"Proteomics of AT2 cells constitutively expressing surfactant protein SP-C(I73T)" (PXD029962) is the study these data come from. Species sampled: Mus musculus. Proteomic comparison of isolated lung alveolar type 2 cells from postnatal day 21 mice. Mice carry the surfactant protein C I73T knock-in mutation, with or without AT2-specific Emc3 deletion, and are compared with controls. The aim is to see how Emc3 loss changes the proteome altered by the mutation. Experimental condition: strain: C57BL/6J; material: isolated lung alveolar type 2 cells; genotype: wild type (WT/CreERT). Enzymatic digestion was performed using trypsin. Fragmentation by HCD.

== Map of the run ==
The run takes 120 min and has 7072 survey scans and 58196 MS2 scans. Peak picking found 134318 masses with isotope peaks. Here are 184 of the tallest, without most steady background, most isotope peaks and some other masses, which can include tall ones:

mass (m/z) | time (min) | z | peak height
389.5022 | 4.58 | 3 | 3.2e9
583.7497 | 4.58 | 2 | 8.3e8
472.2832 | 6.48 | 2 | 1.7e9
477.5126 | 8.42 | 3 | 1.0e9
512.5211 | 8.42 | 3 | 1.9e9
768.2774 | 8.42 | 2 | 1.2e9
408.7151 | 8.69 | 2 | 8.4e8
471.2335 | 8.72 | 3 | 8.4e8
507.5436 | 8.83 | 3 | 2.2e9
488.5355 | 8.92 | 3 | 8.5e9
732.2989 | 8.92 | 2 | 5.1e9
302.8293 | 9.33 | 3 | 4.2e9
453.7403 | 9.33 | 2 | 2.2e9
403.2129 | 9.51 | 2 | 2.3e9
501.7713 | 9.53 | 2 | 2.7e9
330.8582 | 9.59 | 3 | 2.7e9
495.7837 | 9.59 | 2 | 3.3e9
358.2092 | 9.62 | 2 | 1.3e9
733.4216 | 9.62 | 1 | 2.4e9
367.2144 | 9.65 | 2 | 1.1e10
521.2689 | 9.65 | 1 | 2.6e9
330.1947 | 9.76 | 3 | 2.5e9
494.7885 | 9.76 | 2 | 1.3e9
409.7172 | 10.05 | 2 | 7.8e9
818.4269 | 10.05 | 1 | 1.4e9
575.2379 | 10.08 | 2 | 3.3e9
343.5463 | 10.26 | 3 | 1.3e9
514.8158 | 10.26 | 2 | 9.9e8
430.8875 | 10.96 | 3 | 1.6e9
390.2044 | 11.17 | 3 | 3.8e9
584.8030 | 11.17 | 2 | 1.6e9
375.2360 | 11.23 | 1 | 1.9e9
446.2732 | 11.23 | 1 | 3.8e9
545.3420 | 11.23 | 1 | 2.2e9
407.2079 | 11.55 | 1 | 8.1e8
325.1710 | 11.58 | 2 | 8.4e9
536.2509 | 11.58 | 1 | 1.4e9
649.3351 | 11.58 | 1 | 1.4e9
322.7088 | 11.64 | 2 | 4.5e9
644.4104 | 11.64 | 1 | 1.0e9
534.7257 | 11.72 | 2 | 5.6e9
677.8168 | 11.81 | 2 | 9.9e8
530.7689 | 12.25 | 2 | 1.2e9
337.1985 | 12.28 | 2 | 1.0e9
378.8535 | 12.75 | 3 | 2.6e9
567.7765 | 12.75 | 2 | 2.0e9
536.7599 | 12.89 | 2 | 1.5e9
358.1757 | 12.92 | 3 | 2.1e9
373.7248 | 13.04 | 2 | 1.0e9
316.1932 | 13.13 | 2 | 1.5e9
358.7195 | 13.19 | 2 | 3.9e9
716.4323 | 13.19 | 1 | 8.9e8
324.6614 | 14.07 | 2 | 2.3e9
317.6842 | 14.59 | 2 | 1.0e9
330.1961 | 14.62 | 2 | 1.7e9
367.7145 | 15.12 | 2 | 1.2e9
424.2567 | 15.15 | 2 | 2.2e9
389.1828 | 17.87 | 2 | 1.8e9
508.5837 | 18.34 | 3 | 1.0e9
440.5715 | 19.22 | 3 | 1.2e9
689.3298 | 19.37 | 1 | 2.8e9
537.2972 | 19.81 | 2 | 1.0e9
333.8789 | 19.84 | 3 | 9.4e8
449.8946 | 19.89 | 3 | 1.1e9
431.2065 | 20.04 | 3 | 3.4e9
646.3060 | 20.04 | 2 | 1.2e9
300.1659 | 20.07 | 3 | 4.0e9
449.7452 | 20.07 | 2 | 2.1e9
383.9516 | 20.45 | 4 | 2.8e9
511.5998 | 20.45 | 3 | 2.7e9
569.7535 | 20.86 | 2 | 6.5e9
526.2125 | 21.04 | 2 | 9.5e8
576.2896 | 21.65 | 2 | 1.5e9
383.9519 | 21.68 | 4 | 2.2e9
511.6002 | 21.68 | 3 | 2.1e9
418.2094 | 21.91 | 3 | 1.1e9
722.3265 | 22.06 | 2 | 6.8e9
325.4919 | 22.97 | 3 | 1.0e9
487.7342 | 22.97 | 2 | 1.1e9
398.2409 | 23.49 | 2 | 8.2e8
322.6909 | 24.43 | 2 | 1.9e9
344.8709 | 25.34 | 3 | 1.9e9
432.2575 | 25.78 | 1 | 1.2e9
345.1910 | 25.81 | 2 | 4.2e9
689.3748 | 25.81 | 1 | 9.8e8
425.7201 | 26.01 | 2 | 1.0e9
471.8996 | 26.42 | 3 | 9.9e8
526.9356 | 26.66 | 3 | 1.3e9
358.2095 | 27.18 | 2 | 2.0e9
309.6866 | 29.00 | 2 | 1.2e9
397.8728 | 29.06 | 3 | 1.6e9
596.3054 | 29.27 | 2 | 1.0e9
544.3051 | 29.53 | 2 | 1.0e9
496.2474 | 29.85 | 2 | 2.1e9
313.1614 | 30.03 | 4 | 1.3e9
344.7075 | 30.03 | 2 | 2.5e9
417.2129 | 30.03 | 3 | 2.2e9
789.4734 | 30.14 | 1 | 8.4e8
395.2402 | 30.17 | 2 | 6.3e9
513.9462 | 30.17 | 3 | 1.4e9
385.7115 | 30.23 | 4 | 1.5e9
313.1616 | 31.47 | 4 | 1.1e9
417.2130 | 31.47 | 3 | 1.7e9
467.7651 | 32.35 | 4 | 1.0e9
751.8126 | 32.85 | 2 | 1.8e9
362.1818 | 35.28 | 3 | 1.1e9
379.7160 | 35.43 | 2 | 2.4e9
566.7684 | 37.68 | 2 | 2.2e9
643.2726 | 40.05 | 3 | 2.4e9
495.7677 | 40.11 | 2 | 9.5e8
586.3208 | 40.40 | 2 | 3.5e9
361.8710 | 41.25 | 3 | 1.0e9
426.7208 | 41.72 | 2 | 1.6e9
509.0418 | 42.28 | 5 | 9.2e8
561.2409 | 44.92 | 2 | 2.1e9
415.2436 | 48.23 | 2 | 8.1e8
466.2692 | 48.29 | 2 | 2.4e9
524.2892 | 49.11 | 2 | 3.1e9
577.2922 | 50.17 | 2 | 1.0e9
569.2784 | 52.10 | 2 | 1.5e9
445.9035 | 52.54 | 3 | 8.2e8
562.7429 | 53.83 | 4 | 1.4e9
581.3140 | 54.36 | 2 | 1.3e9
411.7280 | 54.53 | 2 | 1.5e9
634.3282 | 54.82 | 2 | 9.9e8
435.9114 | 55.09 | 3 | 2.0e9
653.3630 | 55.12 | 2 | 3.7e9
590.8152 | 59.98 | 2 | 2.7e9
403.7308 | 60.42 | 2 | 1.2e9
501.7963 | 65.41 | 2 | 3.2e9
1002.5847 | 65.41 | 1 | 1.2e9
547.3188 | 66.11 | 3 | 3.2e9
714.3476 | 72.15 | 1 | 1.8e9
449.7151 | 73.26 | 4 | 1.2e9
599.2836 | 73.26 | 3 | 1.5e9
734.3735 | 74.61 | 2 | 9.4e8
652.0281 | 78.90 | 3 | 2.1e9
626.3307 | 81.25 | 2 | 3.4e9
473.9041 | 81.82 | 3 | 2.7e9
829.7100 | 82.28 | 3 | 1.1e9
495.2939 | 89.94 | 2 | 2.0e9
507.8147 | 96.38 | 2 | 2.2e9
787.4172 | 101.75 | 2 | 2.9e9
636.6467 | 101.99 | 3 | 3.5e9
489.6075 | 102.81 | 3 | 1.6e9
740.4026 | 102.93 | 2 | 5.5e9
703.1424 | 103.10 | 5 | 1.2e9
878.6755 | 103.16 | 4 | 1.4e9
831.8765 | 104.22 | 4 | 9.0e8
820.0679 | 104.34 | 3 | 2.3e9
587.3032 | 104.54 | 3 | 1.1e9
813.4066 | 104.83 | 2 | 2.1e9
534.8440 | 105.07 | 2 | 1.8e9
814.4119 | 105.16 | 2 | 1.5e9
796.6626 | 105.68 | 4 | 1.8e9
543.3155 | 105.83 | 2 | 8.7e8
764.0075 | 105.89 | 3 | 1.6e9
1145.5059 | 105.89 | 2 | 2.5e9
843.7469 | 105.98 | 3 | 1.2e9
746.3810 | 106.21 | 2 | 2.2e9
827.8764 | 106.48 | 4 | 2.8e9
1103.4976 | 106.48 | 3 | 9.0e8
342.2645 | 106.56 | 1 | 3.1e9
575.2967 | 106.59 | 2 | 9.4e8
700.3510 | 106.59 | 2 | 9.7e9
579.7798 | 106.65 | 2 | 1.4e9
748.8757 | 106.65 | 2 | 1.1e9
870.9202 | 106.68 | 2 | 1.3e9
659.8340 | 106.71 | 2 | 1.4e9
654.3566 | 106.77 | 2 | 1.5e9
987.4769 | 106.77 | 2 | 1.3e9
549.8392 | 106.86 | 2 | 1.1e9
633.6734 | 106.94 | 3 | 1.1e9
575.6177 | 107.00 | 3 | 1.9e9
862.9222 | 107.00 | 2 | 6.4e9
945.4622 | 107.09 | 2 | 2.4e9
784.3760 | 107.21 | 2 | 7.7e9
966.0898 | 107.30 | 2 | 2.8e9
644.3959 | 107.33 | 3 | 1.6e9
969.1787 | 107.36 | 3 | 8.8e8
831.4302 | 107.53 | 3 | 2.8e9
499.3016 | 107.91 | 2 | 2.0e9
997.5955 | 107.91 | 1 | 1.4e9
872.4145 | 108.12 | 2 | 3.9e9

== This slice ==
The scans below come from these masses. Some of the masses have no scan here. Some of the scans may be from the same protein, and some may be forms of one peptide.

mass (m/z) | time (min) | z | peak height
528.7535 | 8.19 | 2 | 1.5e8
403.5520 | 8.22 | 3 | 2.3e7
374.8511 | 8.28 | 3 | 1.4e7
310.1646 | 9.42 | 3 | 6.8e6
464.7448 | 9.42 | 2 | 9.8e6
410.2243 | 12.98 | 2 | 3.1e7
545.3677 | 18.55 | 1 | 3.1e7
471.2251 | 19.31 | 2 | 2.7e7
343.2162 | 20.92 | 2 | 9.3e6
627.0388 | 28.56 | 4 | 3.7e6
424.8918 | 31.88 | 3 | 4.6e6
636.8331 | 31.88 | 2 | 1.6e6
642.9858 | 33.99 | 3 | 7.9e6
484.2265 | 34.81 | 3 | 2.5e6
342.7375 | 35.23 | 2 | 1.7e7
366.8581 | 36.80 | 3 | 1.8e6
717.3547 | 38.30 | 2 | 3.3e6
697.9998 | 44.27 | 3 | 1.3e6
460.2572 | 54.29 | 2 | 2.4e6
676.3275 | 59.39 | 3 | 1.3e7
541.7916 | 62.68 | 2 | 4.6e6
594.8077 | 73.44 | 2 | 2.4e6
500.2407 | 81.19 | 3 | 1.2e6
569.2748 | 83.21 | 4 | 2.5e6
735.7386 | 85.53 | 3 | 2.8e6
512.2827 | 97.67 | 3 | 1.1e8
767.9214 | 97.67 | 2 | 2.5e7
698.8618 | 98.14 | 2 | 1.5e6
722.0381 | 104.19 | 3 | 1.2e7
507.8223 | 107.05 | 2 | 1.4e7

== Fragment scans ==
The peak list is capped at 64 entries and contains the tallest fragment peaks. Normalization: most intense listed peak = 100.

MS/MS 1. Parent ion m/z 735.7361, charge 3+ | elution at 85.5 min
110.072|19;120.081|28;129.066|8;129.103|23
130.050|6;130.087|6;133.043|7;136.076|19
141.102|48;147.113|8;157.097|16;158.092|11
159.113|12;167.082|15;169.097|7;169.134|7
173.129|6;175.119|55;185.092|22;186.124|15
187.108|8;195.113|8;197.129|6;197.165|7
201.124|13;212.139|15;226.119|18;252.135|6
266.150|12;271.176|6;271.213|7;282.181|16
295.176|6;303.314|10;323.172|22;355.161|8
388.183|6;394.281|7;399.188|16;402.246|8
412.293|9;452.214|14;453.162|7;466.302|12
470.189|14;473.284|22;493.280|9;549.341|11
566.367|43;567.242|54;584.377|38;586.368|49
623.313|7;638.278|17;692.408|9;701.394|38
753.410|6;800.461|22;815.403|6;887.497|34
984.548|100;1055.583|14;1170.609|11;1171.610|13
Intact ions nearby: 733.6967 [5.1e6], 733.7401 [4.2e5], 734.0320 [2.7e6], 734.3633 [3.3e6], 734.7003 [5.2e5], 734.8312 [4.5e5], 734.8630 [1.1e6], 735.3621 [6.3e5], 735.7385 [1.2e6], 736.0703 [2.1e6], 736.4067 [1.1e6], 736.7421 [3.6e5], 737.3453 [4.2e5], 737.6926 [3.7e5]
Potential peptides:
1. [+57.0215]-KILATPPQEDAPSVDIANIR | strong
Protein: Transketolase (Tkt, P40142)
Peak assignments: b2-H2O 2+ = 141.102, internal PS-CO = 157.097, y1-NH3 = 158.092, internal SV-CO = 159.113, internal PS-H2O = 167.082, internal AP = 169.097, y1 = 175.119, internal PS = 185.092, b1 = 186.124, internal SV = 187.108, internal PP = 195.113, internal PQ = 226.119, y2-NH3 = 271.176, a2 = 271.213, b2-NH3 = 282.181, internal PPQ = 323.172, internal PQE = 355.161, b3-H2O = 394.281, internal PSVD = 399.188, y3 = 402.246, b3 = 412.293, internal PPQE = 452.214, b4-NH3 = 466.302, internal PQED = 470.189, y4 = 473.284, b5-H2O = 566.367, internal PPQED = 567.242, b5 = 584.377, y5 = 586.368, internal PPQEDA = 638.278, y6 = 701.394, y7 = 800.461, y8 = 887.497, y9 = 984.548, y10 = 1055.583, y11 = 1170.609, y11 13C = 1171.610

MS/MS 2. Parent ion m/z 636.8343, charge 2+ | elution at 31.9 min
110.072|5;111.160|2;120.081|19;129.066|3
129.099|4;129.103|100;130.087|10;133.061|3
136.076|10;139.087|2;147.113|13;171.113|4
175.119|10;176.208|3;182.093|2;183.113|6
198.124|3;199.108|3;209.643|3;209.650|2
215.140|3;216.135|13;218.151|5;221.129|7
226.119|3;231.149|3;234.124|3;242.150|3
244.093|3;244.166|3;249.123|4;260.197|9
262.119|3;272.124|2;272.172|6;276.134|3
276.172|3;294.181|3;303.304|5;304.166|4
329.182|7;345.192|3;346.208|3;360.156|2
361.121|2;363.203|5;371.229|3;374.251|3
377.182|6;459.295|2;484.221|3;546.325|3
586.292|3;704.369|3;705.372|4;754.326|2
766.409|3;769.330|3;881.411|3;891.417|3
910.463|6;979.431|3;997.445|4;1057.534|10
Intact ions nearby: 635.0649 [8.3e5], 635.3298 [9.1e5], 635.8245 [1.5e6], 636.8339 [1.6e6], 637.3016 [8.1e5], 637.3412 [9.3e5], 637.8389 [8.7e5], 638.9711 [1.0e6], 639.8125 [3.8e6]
Potential peptides:
1. SKFGSGYSLQAK | very strong
Protein: Phospholipid-transporting ATPase ABCA3 (Abca3, Q8R420)
Peak assignments: immonium F = 120.081, y1-H2O = 129.103, y1-NH3 = 130.087, immonium Y = 136.076, y1 = 147.113, b2-H2O = 198.124, b2-NH3 = 199.108, b2 = 216.135, y2 = 218.151, y3-NH3 = 329.182, b3-H2O = 345.192, y3 = 346.208, b3 = 363.203, y4 = 459.295, y5 = 546.325, y7 = 766.409, y9 = 910.463, y10 = 1057.534

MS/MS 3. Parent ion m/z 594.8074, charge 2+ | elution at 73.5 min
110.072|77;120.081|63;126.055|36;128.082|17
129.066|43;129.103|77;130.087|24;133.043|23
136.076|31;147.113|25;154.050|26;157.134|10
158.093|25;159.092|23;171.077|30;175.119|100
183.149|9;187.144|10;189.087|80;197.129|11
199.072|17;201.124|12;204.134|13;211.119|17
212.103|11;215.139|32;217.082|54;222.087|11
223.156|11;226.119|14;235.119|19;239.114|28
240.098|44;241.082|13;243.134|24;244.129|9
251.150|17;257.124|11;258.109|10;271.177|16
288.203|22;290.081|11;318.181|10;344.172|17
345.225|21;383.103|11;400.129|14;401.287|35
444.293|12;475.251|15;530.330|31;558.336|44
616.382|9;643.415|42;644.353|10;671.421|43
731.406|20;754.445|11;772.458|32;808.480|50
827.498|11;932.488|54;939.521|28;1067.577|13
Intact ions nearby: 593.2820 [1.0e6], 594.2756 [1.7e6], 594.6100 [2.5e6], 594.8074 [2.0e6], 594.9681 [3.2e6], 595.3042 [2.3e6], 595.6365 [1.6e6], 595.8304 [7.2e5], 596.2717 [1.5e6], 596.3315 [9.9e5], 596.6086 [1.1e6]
Potential peptides:
1. QQC[+57.0215]ELELLR | very strong
Protein: Pericentrin (Pcnt, P48725)
Peak assignments: immonium C(cam) = 133.043, y1-NH3 = 158.093, y1 = 175.119, b2-H2O = 239.114, b2-NH3 = 240.098, b2 = 257.124, y2-NH3 = 271.177, y2 = 288.203, b3-NH3 = 400.129, y3 = 401.287, y4 = 530.330, y5 = 643.415, y6-H2O = 754.445, y6 = 772.458, y7 = 932.488
Likely co-fragmented peptide: SELEEQQMHLNVGLR/3 at m/z 594.97, with b2 = 217.082, y3 = 345.225, y4 = 444.293, y5 = 558.336, y6 = 671.421, y7 = 808.480, y8 = 939.521, y9 = 1067.577

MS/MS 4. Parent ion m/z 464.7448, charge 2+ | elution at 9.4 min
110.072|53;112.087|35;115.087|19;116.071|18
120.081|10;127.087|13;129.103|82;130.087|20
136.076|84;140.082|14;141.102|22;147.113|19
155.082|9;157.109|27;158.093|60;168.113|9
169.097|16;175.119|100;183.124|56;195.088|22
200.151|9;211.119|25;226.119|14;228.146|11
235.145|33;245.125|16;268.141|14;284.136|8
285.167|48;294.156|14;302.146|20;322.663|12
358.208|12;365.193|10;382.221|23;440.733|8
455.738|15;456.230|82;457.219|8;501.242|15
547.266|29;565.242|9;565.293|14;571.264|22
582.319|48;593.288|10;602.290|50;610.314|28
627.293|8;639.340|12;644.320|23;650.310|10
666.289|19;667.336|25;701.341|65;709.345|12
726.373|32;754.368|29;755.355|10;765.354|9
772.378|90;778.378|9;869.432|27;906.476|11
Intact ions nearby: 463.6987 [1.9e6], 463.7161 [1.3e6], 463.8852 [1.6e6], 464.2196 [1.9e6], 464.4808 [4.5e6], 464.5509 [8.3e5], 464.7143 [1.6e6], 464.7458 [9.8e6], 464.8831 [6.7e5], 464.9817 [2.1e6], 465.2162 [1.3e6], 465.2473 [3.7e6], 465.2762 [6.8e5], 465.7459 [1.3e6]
Potential peptides:
1. RAGPPMGSR | very strong
Protein: Eukaryotic translation initiation factor 4H (Eif4h, Q9WUK2)
Peak assignments: immonium R-NH3 = 112.087, internal GP-CO = 127.087, internal GP = 155.082, y1-H2O = 157.109, y1-NH3 = 158.093, y1 = 175.119, a2 = 200.151, b2-NH3 = 211.119, internal AGP = 226.119, b2 = 228.146, y2-NH3 = 245.125, b3-NH3 = 268.141, b3 = 285.167, y3-NH3 = 302.146, y6 2+ = 322.663, b4-NH3 = 365.193, b4 = 382.221, p-H2O 2+ = 455.738, p-NH3 2+ = 456.230, y5 = 547.266, a6 = 582.319, b6-NH3 = 593.288, b6 = 610.314, y6-NH3 = 627.293, a7 = 639.340, y6 = 644.320, b7-NH3 = 650.310, b7 = 667.336, y7 = 701.341, a8 = 726.373, b8 = 754.368, y8-NH3 = 755.355, y8 = 772.378

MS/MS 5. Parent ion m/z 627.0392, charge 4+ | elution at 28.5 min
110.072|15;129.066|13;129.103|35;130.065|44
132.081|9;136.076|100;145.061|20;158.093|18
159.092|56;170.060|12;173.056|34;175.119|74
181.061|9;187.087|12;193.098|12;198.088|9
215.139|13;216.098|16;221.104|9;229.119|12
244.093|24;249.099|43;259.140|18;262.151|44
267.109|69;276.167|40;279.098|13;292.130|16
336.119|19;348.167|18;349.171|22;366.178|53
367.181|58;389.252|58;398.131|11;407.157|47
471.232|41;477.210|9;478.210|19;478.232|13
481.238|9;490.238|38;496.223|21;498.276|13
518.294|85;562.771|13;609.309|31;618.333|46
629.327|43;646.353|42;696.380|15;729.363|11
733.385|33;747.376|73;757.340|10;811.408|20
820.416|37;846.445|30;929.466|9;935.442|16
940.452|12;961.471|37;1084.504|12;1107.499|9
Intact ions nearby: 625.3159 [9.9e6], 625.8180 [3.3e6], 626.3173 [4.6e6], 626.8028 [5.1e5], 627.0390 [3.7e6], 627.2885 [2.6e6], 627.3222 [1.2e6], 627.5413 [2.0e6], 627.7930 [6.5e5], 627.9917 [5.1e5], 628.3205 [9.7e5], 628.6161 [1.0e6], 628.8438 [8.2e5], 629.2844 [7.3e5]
Potential peptides:
1. DGAARPKDEGSWQDGDSSQEITR | very strong
Protein: 182 kDa tankyrase-1-binding protein (Tnks1bp1, P58871)
Peak assignments: internal GA = 129.066, a2 = 145.061, y1-NH3 = 158.093, immonium W = 159.092, b2 = 173.056, y1 = 175.119, internal IT = 215.139, a3 = 216.098, b3 = 244.093, y2-NH3 = 259.140, y2 = 276.167, y3 = 389.252, b5 = 471.232, b10-H2O 2+ = 490.238, y4 = 518.294, y5-NH3 = 629.327, y5 = 646.353, b7 = 696.380, y6 = 733.385, b14 2+ = 757.340, b8 = 811.408, y7 = 820.416, y8 = 935.442, b9 = 940.452, b11 = 1084.504, y10 = 1107.499

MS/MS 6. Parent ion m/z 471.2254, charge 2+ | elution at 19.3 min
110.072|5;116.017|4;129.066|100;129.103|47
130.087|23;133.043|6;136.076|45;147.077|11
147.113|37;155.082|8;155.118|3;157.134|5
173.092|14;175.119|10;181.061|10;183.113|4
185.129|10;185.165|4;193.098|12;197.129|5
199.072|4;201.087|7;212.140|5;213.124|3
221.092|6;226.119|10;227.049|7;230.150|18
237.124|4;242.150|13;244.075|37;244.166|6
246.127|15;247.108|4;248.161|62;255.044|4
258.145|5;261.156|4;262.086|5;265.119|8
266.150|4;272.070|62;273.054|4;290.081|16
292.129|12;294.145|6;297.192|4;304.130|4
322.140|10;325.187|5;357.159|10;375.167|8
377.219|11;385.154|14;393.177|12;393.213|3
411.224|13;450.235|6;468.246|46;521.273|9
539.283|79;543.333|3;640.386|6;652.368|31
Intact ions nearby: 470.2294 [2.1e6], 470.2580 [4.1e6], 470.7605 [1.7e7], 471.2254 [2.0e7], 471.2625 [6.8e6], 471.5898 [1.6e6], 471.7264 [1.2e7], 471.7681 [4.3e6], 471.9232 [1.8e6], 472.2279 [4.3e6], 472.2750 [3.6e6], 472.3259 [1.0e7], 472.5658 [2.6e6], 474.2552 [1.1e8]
Potential peptides:
1. EC[+57.0215]IAGYTK | very strong
Protein: Protein disulfide isomerase Creld2 (Creld2, Q9CYA0)
Peak assignments: internal AG = 129.066, y1-H2O = 129.103, y1-NH3 = 130.087, immonium C(cam) = 133.043, immonium Y = 136.076, y1 = 147.113, internal IA-CO = 157.134, internal IA = 185.129, internal GY-CO = 193.098, internal GY = 221.092, y2-H2O = 230.150, internal YT-CO = 237.124, internal IAG = 242.150, internal YT-H2O = 247.108, y2 = 248.161, a2 = 262.086, internal YT = 265.119, b2-H2O = 272.070, b2 = 290.081, internal AGY = 292.129, internal GYT-H2O = 304.130, internal GYT = 322.140, a3 = 375.167, b3-H2O = 385.154, internal AGYT = 393.177, y3-H2O = 393.213, y3 = 411.224, y4-H2O = 450.235, y4 = 468.246, y5-H2O = 521.273, y5 = 539.283, y6 = 652.368

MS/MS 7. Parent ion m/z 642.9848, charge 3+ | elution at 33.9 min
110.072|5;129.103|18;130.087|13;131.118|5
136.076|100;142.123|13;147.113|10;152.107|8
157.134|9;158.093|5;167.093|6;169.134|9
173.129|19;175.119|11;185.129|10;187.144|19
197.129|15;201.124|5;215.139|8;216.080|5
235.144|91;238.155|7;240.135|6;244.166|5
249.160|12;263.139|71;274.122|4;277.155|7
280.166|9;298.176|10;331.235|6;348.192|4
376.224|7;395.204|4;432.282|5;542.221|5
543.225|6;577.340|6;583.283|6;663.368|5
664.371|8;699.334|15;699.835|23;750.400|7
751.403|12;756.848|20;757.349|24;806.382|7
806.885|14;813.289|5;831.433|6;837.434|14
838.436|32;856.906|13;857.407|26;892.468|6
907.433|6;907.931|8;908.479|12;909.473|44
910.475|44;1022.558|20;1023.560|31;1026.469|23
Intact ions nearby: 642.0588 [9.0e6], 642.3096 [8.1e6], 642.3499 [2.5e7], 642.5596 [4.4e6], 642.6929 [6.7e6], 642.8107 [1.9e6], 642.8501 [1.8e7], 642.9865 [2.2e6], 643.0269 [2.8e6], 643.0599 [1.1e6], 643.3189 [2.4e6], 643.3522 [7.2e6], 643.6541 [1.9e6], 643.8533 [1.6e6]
Potential peptides:
1. LTTVDSQRPGGMTSTYGR | very strong
Protein: Transcription elongation factor SPT5 (Supt5h, O55201)
Peak assignments: immonium Y = 136.076, y1-NH3 = 158.093, y1 = 175.119, a2 = 187.144, b2-H2O = 197.129, b2 = 215.139, b3-H2O = 298.176, y3 = 395.204, y5 = 583.283, y13 2+ = 699.334, y13 2+ 13C = 699.835, y14 2+ = 756.848, y14 2+ 13C = 757.349, y15 2+ = 806.382, y16 2+ = 856.906, y16 2+ 13C = 857.407, y17 2+ = 907.433, y17 2+ 13C = 907.931, y10 = 1026.469

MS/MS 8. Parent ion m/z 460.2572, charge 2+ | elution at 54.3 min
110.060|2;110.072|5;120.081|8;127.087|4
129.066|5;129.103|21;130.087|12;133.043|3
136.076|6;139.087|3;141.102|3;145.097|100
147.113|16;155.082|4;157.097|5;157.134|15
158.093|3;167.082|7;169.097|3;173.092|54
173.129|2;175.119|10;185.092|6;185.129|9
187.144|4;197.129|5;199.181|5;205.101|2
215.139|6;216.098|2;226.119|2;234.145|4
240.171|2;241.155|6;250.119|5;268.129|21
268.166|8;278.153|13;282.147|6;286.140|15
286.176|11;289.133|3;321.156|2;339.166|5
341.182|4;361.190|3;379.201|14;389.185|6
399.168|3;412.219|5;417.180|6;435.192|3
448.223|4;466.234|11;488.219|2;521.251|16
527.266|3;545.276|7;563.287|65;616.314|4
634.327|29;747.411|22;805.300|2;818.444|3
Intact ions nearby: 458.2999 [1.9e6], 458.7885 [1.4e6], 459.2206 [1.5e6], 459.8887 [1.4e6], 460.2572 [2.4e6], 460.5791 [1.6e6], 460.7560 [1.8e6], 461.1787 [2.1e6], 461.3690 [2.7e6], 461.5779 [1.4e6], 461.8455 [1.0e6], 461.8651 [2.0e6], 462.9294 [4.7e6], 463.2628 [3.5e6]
Potential peptides:
1. ATLLSQMR | strong
Protein: Pericentrin (Pcnt, P48725)
Peak assignments: a2 = 145.097, b2-H2O = 155.082, y1-NH3 = 158.093, b2 = 173.092, y1 = 175.119, internal TL-CO = 187.144, internal TL-H2O = 197.129, internal TL = 215.139, internal SQ = 216.098, b3-H2O = 268.166, b3 = 286.176, y2-NH3 = 289.133, y4 = 521.251, y6 = 747.411

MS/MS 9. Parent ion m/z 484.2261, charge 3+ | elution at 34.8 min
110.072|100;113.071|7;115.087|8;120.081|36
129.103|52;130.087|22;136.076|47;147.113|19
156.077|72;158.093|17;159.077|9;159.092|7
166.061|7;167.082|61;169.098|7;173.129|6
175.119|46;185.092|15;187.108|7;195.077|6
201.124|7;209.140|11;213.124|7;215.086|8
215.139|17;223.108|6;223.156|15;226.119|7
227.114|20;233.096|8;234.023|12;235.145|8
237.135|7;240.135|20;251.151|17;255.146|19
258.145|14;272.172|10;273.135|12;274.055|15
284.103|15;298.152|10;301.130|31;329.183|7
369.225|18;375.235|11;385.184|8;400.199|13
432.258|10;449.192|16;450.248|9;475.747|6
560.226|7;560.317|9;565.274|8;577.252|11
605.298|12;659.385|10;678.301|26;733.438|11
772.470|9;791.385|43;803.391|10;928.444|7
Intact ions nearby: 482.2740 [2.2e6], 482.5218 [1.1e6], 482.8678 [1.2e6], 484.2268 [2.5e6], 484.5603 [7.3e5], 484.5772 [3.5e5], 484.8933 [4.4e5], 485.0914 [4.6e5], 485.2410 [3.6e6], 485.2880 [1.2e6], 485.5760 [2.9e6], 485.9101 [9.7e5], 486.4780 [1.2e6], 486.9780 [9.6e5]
Potential peptides:
1. EMVYHLTQC[+57.0215]NR | very strong
Protein: Metalloendopeptidase OMA1, mitochondrial (Oma1, Q9D8H7)
Peak assignments: immonium H = 110.072, immonium Y = 136.076, y1-NH3 = 158.093, y1 = 175.119, a2 = 233.096, internal VYH = 400.199, y3 = 449.192, y4-NH3 = 560.226, y4 = 577.252, y5 = 678.301, y6 = 791.385, y7 = 928.444

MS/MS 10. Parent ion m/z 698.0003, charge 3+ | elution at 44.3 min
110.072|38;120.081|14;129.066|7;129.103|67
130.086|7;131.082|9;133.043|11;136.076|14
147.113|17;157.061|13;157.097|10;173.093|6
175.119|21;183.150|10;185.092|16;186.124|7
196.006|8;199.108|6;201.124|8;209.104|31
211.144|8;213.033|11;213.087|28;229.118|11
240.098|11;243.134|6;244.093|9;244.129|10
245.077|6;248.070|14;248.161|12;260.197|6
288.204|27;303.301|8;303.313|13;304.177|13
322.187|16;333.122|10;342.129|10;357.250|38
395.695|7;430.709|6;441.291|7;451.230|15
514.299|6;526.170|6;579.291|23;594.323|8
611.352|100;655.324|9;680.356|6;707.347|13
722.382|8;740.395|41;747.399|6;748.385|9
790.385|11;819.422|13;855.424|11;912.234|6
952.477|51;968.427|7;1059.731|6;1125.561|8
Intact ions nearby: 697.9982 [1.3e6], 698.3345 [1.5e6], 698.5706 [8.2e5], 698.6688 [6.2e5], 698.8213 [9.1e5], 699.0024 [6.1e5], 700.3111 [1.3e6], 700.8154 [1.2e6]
Potential peptides:
1. HALEQQTC[+57.0215]ATPDEPPELR | very strong
Protein: Pericentrin (Pcnt, P48725)
Peak assignments: immonium H = 110.072, immonium C(cam) = 133.043, internal AT = 173.093, y1 = 175.119, internal PD-CO = 185.092, internal TP = 199.108, b2 = 209.104, internal PD = 213.087, internal LE = 243.134, internal DE = 245.077, y2 = 288.204, b3-H2O = 304.177, b3 = 322.187, internal TC[+57.0215]A = 333.122, internal PDE = 342.129, b7-H2O 2+ = 395.695, b4 = 451.230, y4 = 514.299, b5 = 579.291, y5-NH3 = 594.323, y5 = 611.352, b6 = 707.347, y6-H2O = 722.382, y6 = 740.395, b7-H2O = 790.385, y7 = 855.424, y8 = 952.477, b8 = 968.427

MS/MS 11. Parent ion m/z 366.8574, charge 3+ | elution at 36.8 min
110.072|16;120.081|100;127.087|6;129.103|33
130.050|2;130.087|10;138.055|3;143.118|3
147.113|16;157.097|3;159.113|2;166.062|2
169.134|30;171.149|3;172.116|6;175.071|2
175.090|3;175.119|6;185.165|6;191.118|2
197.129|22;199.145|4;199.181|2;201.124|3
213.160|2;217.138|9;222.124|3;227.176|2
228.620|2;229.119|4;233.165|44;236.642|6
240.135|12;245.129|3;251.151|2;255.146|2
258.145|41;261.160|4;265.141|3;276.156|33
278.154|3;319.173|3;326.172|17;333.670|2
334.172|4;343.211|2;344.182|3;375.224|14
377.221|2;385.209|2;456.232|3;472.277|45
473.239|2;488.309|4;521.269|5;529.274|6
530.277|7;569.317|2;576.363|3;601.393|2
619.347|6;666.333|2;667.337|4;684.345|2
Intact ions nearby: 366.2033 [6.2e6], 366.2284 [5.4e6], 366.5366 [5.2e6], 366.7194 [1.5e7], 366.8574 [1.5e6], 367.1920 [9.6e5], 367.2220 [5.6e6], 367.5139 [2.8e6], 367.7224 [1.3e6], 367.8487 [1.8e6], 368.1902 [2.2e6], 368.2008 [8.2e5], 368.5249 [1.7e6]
Potential peptides:
1. DSVLDIHGSR | strong
Protein: 182 kDa tankyrase-1-binding protein (Tnks1bp1, P58871)
Peak assignments: immonium H = 110.072, a2 = 175.071, y1 = 175.119, y4 2+ = 228.620, y5-H2O 2+ = 276.156, y3 = 319.173, y6-H2O 2+ = 333.670, y4 = 456.232, y5 = 569.317, y6-H2O = 666.333, y6 = 684.345

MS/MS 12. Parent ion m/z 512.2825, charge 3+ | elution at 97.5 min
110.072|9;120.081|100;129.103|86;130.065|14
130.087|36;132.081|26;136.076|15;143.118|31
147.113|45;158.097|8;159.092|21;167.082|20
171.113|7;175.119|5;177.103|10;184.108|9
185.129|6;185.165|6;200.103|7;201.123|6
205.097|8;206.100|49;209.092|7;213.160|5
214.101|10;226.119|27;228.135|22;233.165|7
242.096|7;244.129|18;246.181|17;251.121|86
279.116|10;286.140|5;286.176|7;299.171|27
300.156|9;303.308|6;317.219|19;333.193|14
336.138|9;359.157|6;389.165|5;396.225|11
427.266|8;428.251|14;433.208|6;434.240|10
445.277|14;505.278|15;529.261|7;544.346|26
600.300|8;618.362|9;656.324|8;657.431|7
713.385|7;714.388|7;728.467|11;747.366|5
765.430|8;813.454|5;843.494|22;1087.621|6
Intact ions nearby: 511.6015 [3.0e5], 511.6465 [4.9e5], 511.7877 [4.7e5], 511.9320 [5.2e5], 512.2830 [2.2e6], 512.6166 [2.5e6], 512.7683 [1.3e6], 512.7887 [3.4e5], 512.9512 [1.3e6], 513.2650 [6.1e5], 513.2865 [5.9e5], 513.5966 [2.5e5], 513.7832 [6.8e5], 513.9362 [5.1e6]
Potential peptides:
1. MFGIDKDAIVQAVK | very strong
Protein: Transketolase (Tkt, P40142)
Peak assignments: immonium F = 120.081, y1-H2O = 129.103, y1-NH3 = 130.087, y1 = 147.113, y2 = 246.181, a2 = 251.121, b2 = 279.116, internal GID = 286.140, internal VQA = 299.171, internal DAI = 300.156, y3 = 317.219, b3 = 336.138, internal DKD = 359.157, y4-H2O = 427.266, y4-NH3 = 428.251, internal FGID = 433.208, y4 = 445.277, y5 = 544.346, y6 = 657.431, y7 = 728.467, y8 = 843.494
Likely co-fragmented peptide: QMFLATWK/2 at m/z 512.77, with y2 = 333.193, y3 = 434.240, y4 = 505.278, y5 = 618.362, y6 = 765.430

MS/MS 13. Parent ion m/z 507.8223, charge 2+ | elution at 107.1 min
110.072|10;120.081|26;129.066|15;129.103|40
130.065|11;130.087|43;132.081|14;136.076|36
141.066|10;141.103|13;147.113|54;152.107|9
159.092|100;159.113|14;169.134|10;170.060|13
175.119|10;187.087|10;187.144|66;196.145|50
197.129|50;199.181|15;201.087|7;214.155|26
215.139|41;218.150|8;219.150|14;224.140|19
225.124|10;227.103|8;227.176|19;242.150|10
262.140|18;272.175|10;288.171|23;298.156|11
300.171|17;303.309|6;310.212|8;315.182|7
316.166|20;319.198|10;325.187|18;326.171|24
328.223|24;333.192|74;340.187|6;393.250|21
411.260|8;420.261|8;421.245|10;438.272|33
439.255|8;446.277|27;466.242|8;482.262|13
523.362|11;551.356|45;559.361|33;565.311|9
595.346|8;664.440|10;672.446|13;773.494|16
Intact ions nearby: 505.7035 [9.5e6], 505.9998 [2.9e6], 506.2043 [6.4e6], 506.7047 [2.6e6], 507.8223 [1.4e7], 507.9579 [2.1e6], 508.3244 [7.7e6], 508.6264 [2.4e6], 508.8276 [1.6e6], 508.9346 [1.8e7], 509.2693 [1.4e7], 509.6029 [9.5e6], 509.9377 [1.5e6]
Potential peptides:
1. QLTLLLWK | very strong
Protein: Phospholipid-transporting ATPase ABCA3 (Abca3, Q8R420)
Peak assignments: y1-H2O = 129.103, y1-NH3 = 130.087, y1 = 147.113, immonium W = 159.092, internal LT-CO = 187.144, internal LT-H2O = 197.129, internal LL-CO = 199.181, a2 = 214.155, internal LT = 215.139, b2-H2O = 224.140, b2-NH3 = 225.124, internal LL = 227.176, b2 = 242.150, internal LW-CO = 272.175, internal LW = 300.171, internal LTL-H2O = 310.212, y2-H2O = 315.182, y2-NH3 = 316.166, b3-H2O = 325.187, b3-NH3 = 326.171, internal LTL = 328.223, y2 = 333.192, b4-H2O = 438.272, b4-NH3 = 439.255, y3 = 446.277, b5-H2O = 551.356, y4 = 559.361, b6-H2O = 664.440, y5 = 672.446, y6 = 773.494

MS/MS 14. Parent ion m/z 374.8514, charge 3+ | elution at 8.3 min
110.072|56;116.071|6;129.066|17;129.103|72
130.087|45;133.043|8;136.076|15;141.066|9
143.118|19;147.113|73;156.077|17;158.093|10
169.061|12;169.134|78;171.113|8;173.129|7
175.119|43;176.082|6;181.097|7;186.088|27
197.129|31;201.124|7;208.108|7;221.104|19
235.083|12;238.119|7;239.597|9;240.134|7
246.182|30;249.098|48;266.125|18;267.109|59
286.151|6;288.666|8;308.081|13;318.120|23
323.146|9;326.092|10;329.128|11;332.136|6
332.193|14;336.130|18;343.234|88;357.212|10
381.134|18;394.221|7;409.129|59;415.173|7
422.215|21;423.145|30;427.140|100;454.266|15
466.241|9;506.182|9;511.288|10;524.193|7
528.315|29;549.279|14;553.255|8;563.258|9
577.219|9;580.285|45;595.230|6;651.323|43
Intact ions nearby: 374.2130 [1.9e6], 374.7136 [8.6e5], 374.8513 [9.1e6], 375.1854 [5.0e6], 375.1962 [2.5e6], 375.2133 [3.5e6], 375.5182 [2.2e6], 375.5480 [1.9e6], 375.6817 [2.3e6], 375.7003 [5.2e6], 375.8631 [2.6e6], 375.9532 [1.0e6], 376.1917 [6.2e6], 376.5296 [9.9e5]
Potential peptides:
1. EHC[+57.0215]PAGQPVK | very strong
Protein: Pre-mRNA-processing-splicing factor 8 (Prpf8, Q99PV0)
Peak assignments: immonium H = 110.072, internal AG = 129.066, y1-H2O = 129.103, y1-NH3 = 130.087, immonium C(cam) = 133.043, y1 = 147.113, internal GQ-CO = 158.093, internal PV-CO = 169.134, internal GQ = 186.088, internal PV = 197.129, y2 = 246.182, b2-H2O = 249.098, b2 = 267.109, y8 3+ = 286.151, internal C[+57.0215]PA = 329.128, y3 = 343.234, b3-H2O = 409.129, b3 = 427.140, y4-NH3 = 454.266, b4-H2O = 506.182, y5-NH3 = 511.288, b4 = 524.193, y5 = 528.315, b5-H2O = 577.219, b5 = 595.230

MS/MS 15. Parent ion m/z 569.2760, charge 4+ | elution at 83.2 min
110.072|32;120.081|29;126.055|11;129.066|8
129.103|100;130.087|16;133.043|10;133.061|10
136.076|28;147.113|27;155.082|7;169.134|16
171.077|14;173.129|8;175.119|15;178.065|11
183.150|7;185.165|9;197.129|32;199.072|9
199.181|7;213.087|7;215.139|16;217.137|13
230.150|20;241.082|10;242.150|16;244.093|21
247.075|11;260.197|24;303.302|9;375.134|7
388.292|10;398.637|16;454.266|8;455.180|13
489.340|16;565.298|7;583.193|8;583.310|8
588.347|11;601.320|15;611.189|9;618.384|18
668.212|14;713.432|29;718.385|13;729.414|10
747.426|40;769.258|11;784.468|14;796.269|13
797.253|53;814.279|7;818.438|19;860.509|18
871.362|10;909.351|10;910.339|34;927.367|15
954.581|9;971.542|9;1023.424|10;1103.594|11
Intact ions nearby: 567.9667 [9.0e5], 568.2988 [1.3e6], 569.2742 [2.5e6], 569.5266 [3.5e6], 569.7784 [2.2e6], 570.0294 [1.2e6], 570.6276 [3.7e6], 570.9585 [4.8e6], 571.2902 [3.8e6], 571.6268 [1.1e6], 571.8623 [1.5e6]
Potential peptides:
1. QSDC[+57.0215]HGEIIMDQLEETKLK | very strong
Protein: CD59A glycoprotein (Cd59a, O55186)
Peak assignments: immonium H = 110.072, y1-H2O = 129.103, y1-NH3 = 130.087, immonium C(cam) = 133.043, y1 = 147.113, b2-NH3 = 199.072, internal TK = 230.150, internal QL = 242.150, internal DQ = 244.093, internal MD = 247.075, y2 = 260.197, internal MDQ = 375.134, y3 = 388.292, b7-H2O 2+ = 398.637, b8-H2O 2+ = 455.180, y4 = 489.340, b5-NH3 = 611.189, y5 = 618.384, b6-NH3 = 668.212, y6-H2O = 729.414, y6 = 747.426, b7-H2O = 796.269, b7-NH3 = 797.253, b7 = 814.279, y7 = 860.509, b8-H2O = 909.351, b8-NH3 = 910.339, b8 = 927.367, y8-NH3 = 971.542, b9-NH3 = 1023.424, y9 = 1103.594

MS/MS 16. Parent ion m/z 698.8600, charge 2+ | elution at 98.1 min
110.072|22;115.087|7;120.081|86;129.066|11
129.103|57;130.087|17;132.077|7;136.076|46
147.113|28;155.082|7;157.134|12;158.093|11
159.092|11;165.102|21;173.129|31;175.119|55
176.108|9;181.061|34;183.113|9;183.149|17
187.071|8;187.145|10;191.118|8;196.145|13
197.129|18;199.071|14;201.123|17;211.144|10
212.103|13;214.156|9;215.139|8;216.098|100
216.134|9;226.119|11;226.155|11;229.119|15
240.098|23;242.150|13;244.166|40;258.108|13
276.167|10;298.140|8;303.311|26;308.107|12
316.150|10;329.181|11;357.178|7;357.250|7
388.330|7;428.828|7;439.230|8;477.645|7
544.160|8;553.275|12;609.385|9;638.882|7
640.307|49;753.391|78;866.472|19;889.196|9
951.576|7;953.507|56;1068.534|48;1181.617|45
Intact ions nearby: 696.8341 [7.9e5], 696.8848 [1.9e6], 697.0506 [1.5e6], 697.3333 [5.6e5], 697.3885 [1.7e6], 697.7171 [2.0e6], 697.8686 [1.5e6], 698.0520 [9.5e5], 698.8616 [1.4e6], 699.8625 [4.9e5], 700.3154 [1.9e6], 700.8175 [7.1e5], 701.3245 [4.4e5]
Potential peptides:
1. SQLDSILSNYTR | very strong
Protein: BEN domain-containing protein 7 (Bend7, Q8BSV3)
Peak assignments: immonium Y = 136.076, y1-NH3 = 158.093, internal SI-CO = 173.129, y1 = 175.119, internal SI-H2O = 183.113, b2-NH3 = 199.071, internal SI = 201.123, internal QL-CO = 214.156, b2 = 216.098, internal LD = 229.119, internal QL = 242.150, y2 = 276.167, internal LDS-H2O = 298.140, internal LDS = 316.150, b3 = 329.181, internal QLD = 357.178, y3 = 439.230, y4 = 553.275, y5 = 640.307, y6 = 753.391, y7 = 866.472, y8 = 953.507, y9 = 1068.534, y10 = 1181.617

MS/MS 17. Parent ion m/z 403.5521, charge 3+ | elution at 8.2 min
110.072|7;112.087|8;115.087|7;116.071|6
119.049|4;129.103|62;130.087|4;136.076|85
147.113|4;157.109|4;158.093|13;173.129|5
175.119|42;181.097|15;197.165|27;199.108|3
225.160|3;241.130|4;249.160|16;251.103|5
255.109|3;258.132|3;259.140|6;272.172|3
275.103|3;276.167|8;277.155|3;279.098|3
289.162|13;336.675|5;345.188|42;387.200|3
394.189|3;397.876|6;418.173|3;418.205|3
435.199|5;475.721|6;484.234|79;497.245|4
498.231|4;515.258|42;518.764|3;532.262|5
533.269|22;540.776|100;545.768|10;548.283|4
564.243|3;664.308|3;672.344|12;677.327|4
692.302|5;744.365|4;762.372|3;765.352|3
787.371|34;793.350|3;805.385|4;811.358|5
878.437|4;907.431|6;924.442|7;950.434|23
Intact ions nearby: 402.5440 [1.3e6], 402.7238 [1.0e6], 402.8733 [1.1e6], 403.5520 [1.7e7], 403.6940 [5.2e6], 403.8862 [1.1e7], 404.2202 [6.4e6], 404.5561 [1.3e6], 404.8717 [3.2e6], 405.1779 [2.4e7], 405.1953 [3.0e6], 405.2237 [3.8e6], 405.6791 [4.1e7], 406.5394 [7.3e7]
Potential peptides:
1. KIYDREQTR | very strong
Protein: Ras GTPase-activating-like protein IQGAP1 (Iqgap1, Q9JKF1)
Peak assignments: immonium R-NH3 = 112.087, immonium Y = 136.076, y1-H2O = 157.109, y1-NH3 = 158.093, y1 = 175.119, b2-NH3 = 225.160, internal IY-CO = 249.160, internal YD-CO = 251.103, y4-H2O 2+ = 258.132, y2-NH3 = 259.140, y2 = 276.167, internal IY = 277.155, internal YD = 279.098, y5-NH3 2+ = 336.675, y5 2+ = 345.188, y3-NH3 = 387.200, y6-NH3 2+ = 394.189, p-NH3 3+ = 397.876, internal YDR = 435.199, y7-NH3 2+ = 475.721, y7 2+ = 484.234, y4-H2O = 515.258, y8-NH3 2+ = 532.262, y4 = 533.269, y8 2+ = 540.776, internal IYDR = 548.283, internal YDRE = 564.243, y5-NH3 = 672.344, y6-NH3 = 787.371, y7-NH3 = 950.434

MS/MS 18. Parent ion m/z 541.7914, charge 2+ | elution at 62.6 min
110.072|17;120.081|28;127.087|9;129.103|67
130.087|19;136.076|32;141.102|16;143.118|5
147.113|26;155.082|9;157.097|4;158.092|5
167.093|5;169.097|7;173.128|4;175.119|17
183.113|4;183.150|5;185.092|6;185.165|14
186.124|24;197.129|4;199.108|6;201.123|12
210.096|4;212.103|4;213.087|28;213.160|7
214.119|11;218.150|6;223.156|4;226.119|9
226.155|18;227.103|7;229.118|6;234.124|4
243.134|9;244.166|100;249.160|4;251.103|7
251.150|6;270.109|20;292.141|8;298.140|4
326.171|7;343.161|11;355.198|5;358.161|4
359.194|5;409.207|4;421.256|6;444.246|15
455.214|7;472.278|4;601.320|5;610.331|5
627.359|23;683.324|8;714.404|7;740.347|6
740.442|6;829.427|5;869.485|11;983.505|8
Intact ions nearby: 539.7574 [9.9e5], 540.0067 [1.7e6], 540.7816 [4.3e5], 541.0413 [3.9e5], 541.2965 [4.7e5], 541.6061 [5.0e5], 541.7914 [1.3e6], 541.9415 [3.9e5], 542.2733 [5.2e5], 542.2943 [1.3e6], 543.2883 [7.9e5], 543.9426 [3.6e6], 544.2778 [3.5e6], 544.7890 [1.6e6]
Potential peptides:
1. VGPDLELDPK | very strong
Protein: 182 kDa tankyrase-1-binding protein (Tnks1bp1, P58871)
Peak assignments: a2 = 129.103, y1-NH3 = 130.087, y1 = 147.113, b2 = 157.097, a3 = 226.155, y2 = 244.166, internal GPD = 270.109, internal PDL = 326.171, internal DLE = 358.161, y3 = 359.194, internal PDLE = 455.214, y4 = 472.278, y5 = 601.320, internal PDLELD = 683.324, y6 = 714.404, y7 = 829.427, y9 = 983.505

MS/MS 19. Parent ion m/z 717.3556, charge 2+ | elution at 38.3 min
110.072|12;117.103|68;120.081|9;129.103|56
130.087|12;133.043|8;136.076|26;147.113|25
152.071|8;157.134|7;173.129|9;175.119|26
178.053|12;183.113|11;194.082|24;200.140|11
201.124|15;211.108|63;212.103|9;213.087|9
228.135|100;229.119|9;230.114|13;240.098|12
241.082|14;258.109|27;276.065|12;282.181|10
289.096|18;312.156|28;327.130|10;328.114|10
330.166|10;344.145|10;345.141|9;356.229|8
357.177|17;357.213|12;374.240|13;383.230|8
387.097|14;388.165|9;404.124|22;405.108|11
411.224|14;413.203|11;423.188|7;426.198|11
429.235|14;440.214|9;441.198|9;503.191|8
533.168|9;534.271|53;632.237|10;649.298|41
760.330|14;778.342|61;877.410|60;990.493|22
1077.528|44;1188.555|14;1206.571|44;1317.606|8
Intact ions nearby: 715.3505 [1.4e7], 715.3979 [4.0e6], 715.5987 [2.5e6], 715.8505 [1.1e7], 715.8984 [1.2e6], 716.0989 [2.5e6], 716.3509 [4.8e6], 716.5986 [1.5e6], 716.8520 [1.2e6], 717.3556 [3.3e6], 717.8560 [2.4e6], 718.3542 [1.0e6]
Potential peptides:
1. VQESLVEDC[+57.0215]QVK | very strong
Protein: Pericentrin (Pcnt, P48725)
Peak assignments: y1-H2O = 129.103, y1-NH3 = 130.087, immonium C(cam) = 133.043, y1 = 147.113, internal SL-CO = 173.129, internal SL-H2O = 183.113, a2 = 200.140, internal SL = 201.124, b2-NH3 = 211.108, b2 = 228.135, internal VE = 229.119, internal QE-CO = 230.114, internal QE-H2O = 240.098, internal QE = 258.109, internal DC[+57.0215] = 276.065, internal C[+57.0215]Q = 289.096, internal ESL-H2O = 312.156, internal QES-H2O = 327.130, internal ESL = 330.166, internal VED = 344.145, internal QES = 345.141, y3-H2O = 356.229, b3 = 357.177, y3-NH3 = 357.213, y3 = 374.240, internal EDC[+57.0215]-H2O = 387.097, internal C[+57.0215]QV = 388.165, internal DC[+57.0215]Q = 404.124, internal EDC[+57.0215] = 405.108, b4-H2O = 426.198, internal ESLV = 429.235, internal DC[+57.0215]QV = 503.191, internal EDC[+57.0215]Q = 533.168, y4 = 534.271, y5 = 649.298, y6-H2O = 760.330, y6 = 778.342, y7 = 877.410, y8 = 990.493, y9 = 1077.528, y10-H2O = 1188.555, y10 = 1206.571, y11-NH3 = 1317.606

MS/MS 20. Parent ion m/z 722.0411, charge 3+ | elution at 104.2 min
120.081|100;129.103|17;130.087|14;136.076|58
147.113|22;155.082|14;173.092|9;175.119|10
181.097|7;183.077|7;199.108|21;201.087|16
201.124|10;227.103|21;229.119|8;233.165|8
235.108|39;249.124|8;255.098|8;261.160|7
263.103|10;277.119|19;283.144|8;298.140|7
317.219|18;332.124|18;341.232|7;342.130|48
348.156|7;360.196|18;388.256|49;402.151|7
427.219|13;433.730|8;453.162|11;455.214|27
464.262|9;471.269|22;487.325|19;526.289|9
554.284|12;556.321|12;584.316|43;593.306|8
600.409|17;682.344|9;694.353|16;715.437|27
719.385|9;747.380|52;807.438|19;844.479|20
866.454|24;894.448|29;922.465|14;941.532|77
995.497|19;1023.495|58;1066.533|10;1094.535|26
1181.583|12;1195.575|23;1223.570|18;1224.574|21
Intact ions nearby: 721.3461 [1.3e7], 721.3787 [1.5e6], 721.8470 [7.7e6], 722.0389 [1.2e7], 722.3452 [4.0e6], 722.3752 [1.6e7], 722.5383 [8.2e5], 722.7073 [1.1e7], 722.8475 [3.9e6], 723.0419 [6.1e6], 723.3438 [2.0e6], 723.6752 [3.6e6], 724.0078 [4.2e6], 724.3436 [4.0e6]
Potential peptides:
1. ALRNEYFEAEPEDLVAGIK | very strong
Protein: Phospholipid-transporting ATPase ABCA3 (Abca3, Q8R420)
Peak assignments: immonium F = 120.081, y1-H2O = 129.103, y1-NH3 = 130.087, immonium Y = 136.076, y1 = 147.113, internal EA-CO = 173.092, internal EA-H2O = 183.077, internal EP-CO = 199.108, internal EA = 201.087, internal DL-CO = 201.124, internal EP = 227.103, internal DL = 229.119, internal FE-CO = 249.124, internal FE = 277.119, internal AEP = 298.140, y3 = 317.219, b3 = 341.232, internal PED = 342.130, internal FEA = 348.156, y4 = 388.256, internal PEDL = 455.214, y9 2+ = 471.269, y5 = 487.325, internal PEDLV = 554.284, a5 = 556.321, b5 = 584.316, y6 = 600.409, y7 = 715.437, a6 = 719.385, b6 = 747.380, y8 = 844.479, a7 = 866.454, b7 = 894.448, y9 = 941.532, a8 = 995.497, b8 = 1023.495, a9 = 1066.533, b9 = 1094.535, a10 = 1195.575, b10 = 1223.570, b10 13C = 1224.574
Likely co-fragmented peptide: DFSATDLTEFAAR/2 at m/z 722.34, with y1 = 175.119, b2 = 263.103, y4 = 464.262, y5 = 593.306, y6 = 694.353, y7 = 807.438, y8 = 922.465, y11 = 1181.583

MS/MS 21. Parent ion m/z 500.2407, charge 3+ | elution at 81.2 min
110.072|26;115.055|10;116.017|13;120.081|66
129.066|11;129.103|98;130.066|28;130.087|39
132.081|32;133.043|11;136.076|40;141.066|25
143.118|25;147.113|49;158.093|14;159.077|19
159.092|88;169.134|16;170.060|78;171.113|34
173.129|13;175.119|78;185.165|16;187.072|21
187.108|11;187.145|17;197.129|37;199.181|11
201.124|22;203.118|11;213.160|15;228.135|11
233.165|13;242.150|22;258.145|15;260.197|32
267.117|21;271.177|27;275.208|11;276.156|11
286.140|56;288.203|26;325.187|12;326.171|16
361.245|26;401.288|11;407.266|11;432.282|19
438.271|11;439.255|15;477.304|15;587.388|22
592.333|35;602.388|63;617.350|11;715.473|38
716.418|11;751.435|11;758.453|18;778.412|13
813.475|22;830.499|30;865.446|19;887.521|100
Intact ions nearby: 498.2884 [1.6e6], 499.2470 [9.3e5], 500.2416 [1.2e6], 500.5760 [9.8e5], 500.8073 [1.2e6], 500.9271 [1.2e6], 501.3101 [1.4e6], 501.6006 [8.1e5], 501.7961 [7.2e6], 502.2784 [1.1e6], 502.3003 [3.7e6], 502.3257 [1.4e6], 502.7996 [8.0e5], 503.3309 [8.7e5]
Potential peptides:
1. GELQC[+57.0215]C[+57.0215]GSSLFLK | strong
Protein: Phospholipid-transporting ATPase ABCA3 (Abca3, Q8R420)
Peak assignments: immonium F = 120.081, y1-H2O = 129.103, y1-NH3 = 130.087, immonium C(cam) = 133.043, y1 = 147.113, a2 = 159.077, b2 = 187.072, y2 = 260.197, y3 = 407.266, y7 = 751.435

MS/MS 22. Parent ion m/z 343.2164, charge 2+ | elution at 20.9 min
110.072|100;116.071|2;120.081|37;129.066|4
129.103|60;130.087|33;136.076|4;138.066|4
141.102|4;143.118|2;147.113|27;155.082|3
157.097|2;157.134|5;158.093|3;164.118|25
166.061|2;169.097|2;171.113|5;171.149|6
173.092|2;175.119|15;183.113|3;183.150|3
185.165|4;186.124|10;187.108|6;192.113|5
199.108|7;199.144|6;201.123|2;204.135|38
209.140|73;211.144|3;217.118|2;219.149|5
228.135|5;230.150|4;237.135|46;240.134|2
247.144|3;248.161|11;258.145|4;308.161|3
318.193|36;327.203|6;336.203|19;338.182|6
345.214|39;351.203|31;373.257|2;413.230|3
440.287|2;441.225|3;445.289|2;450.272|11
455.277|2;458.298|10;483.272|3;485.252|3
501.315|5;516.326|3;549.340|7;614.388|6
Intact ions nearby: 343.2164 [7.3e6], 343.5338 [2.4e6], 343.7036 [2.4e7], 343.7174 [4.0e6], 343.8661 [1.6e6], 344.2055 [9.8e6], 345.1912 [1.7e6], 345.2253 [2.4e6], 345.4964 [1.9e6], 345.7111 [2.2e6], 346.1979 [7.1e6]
Potential peptides:
1. AGVLPTK | very strong
Protein: Prostaglandin reductase-3 (Ptgr3, Q8BGC4)
Peak assignments: b2 = 129.066, y1-H2O = 129.103, y1-NH3 = 130.087, y1 = 147.113, b3 = 228.135, y2-H2O = 230.150, y2 = 248.161, y3-H2O = 327.203, y3 = 345.214, y4-H2O = 440.287, y4 = 458.298, y6 = 614.388

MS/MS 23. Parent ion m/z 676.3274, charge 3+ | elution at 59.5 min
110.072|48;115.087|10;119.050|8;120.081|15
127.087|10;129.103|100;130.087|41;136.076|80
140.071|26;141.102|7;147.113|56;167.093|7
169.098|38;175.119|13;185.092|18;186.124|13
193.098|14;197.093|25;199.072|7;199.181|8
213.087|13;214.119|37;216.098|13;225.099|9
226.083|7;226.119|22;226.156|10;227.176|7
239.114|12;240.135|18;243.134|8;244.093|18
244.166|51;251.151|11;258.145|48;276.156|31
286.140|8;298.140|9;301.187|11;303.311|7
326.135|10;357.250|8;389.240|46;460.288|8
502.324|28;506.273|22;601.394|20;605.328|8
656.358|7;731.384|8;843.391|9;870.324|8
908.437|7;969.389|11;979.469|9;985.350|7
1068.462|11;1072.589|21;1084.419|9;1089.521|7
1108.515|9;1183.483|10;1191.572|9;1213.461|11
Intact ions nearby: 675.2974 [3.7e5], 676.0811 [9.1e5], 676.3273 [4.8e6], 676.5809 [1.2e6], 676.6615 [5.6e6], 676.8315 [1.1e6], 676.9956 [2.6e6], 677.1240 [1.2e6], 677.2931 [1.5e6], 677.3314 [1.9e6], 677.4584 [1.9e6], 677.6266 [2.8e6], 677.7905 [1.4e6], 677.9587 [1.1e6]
Potential peptides:
1. VNEDSGDTHGEDAVVILEK | strong
Protein: m7GpppX diphosphatase (Dcps, Q9DAR7)
Peak assignments: immonium H = 110.072, y1-H2O = 129.103, y1-NH3 = 130.087, y1 = 147.113, a2 = 186.124, b2-NH3 = 197.093, b2 = 214.119, y2-H2O = 258.145, y2 = 276.156, internal DAV = 286.140, b3-NH3 = 326.135, y3 = 389.240, y4 = 502.324, y5 = 601.394, y11 2+ = 605.328, y10 = 1072.589

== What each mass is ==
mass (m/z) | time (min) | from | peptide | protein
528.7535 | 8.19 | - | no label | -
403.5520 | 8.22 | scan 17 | KIYDREQTR | Iqgap1
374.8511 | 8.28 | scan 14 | EHC[+57.0215]PAGQPVK | Prpf8
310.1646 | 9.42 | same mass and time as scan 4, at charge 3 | RAGPPMGSR | Eif4h
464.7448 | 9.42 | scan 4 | RAGPPMGSR | Eif4h
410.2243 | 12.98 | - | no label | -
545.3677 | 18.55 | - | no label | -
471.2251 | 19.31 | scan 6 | EC[+57.0215]IAGYTK | Creld2
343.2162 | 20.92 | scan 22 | AGVLPTK | Ptgr3
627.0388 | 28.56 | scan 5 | DGAARPKDEGSWQDGDSSQEITR | Tnks1bp1
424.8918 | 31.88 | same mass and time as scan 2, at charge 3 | SKFGSGYSLQAK | Abca3
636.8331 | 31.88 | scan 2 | SKFGSGYSLQAK | Abca3
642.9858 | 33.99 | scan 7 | LTTVDSQRPGGMTSTYGR | Supt5h
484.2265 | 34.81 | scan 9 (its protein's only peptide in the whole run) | EMVYHLTQC[+57.0215]NR | Oma1 (rests on one peptide)
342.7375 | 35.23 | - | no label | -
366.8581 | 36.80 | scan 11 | DSVLDIHGSR | Tnks1bp1
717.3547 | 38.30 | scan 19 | VQESLVEDC[+57.0215]QVK | Pcnt
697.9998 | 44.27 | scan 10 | HALEQQTC[+57.0215]ATPDEPPELR | Pcnt
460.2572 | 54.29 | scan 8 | ATLLSQMR | Pcnt
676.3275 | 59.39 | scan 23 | VNEDSGDTHGEDAVVILEK | Dcps
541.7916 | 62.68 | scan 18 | VGPDLELDPK | Tnks1bp1
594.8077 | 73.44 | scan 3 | QQC[+57.0215]ELELLR | Pcnt
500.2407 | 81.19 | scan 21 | GELQC[+57.0215]C[+57.0215]GSSLFLK | Abca3
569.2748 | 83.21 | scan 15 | QSDC[+57.0215]HGEIIMDQLEETKLK | Cd59a
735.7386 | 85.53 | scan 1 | [+57.0215]-KILATPPQEDAPSVDIANIR | Tkt
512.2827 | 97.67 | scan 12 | MFGIDKDAIVQAVK | Tkt
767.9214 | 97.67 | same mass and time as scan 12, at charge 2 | MFGIDKDAIVQAVK | Tkt
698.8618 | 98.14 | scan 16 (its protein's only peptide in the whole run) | SQLDSILSNYTR | Bend7 (rests on one peptide)
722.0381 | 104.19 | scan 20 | ALRNEYFEAEPEDLVAGIK | Abca3
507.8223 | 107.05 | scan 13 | QLTLLLWK | Abca3

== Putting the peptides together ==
- Scans 1 and 12: 2 peptides of Transketolase (Tkt, P40142). These scans cover residues 283-302 and 604-617 of its 623 residues.
- Scans 2, 13, 20 and 21: 4 peptides of Phospholipid-transporting ATPase ABCA3 (Abca3, Q8R420). These scans cover residues 6-13, 513-531, 739-751 and 1603-1614 of its 1704 residues.
- Scans 3, 8, 10 and 19: 4 peptides of Pericentrin (Pcnt, P48725). These scans cover residues 172-180, 469-480, 1207-1214 and 1628-1645 of its 2898 residues.
- Scans 5, 11 and 18: 3 peptides of 182 kDa tankyrase-1-binding protein (Tnks1bp1, P58871). These scans cover residues 926-935, 1030-1052 and 1360-1369 of its 1720 residues.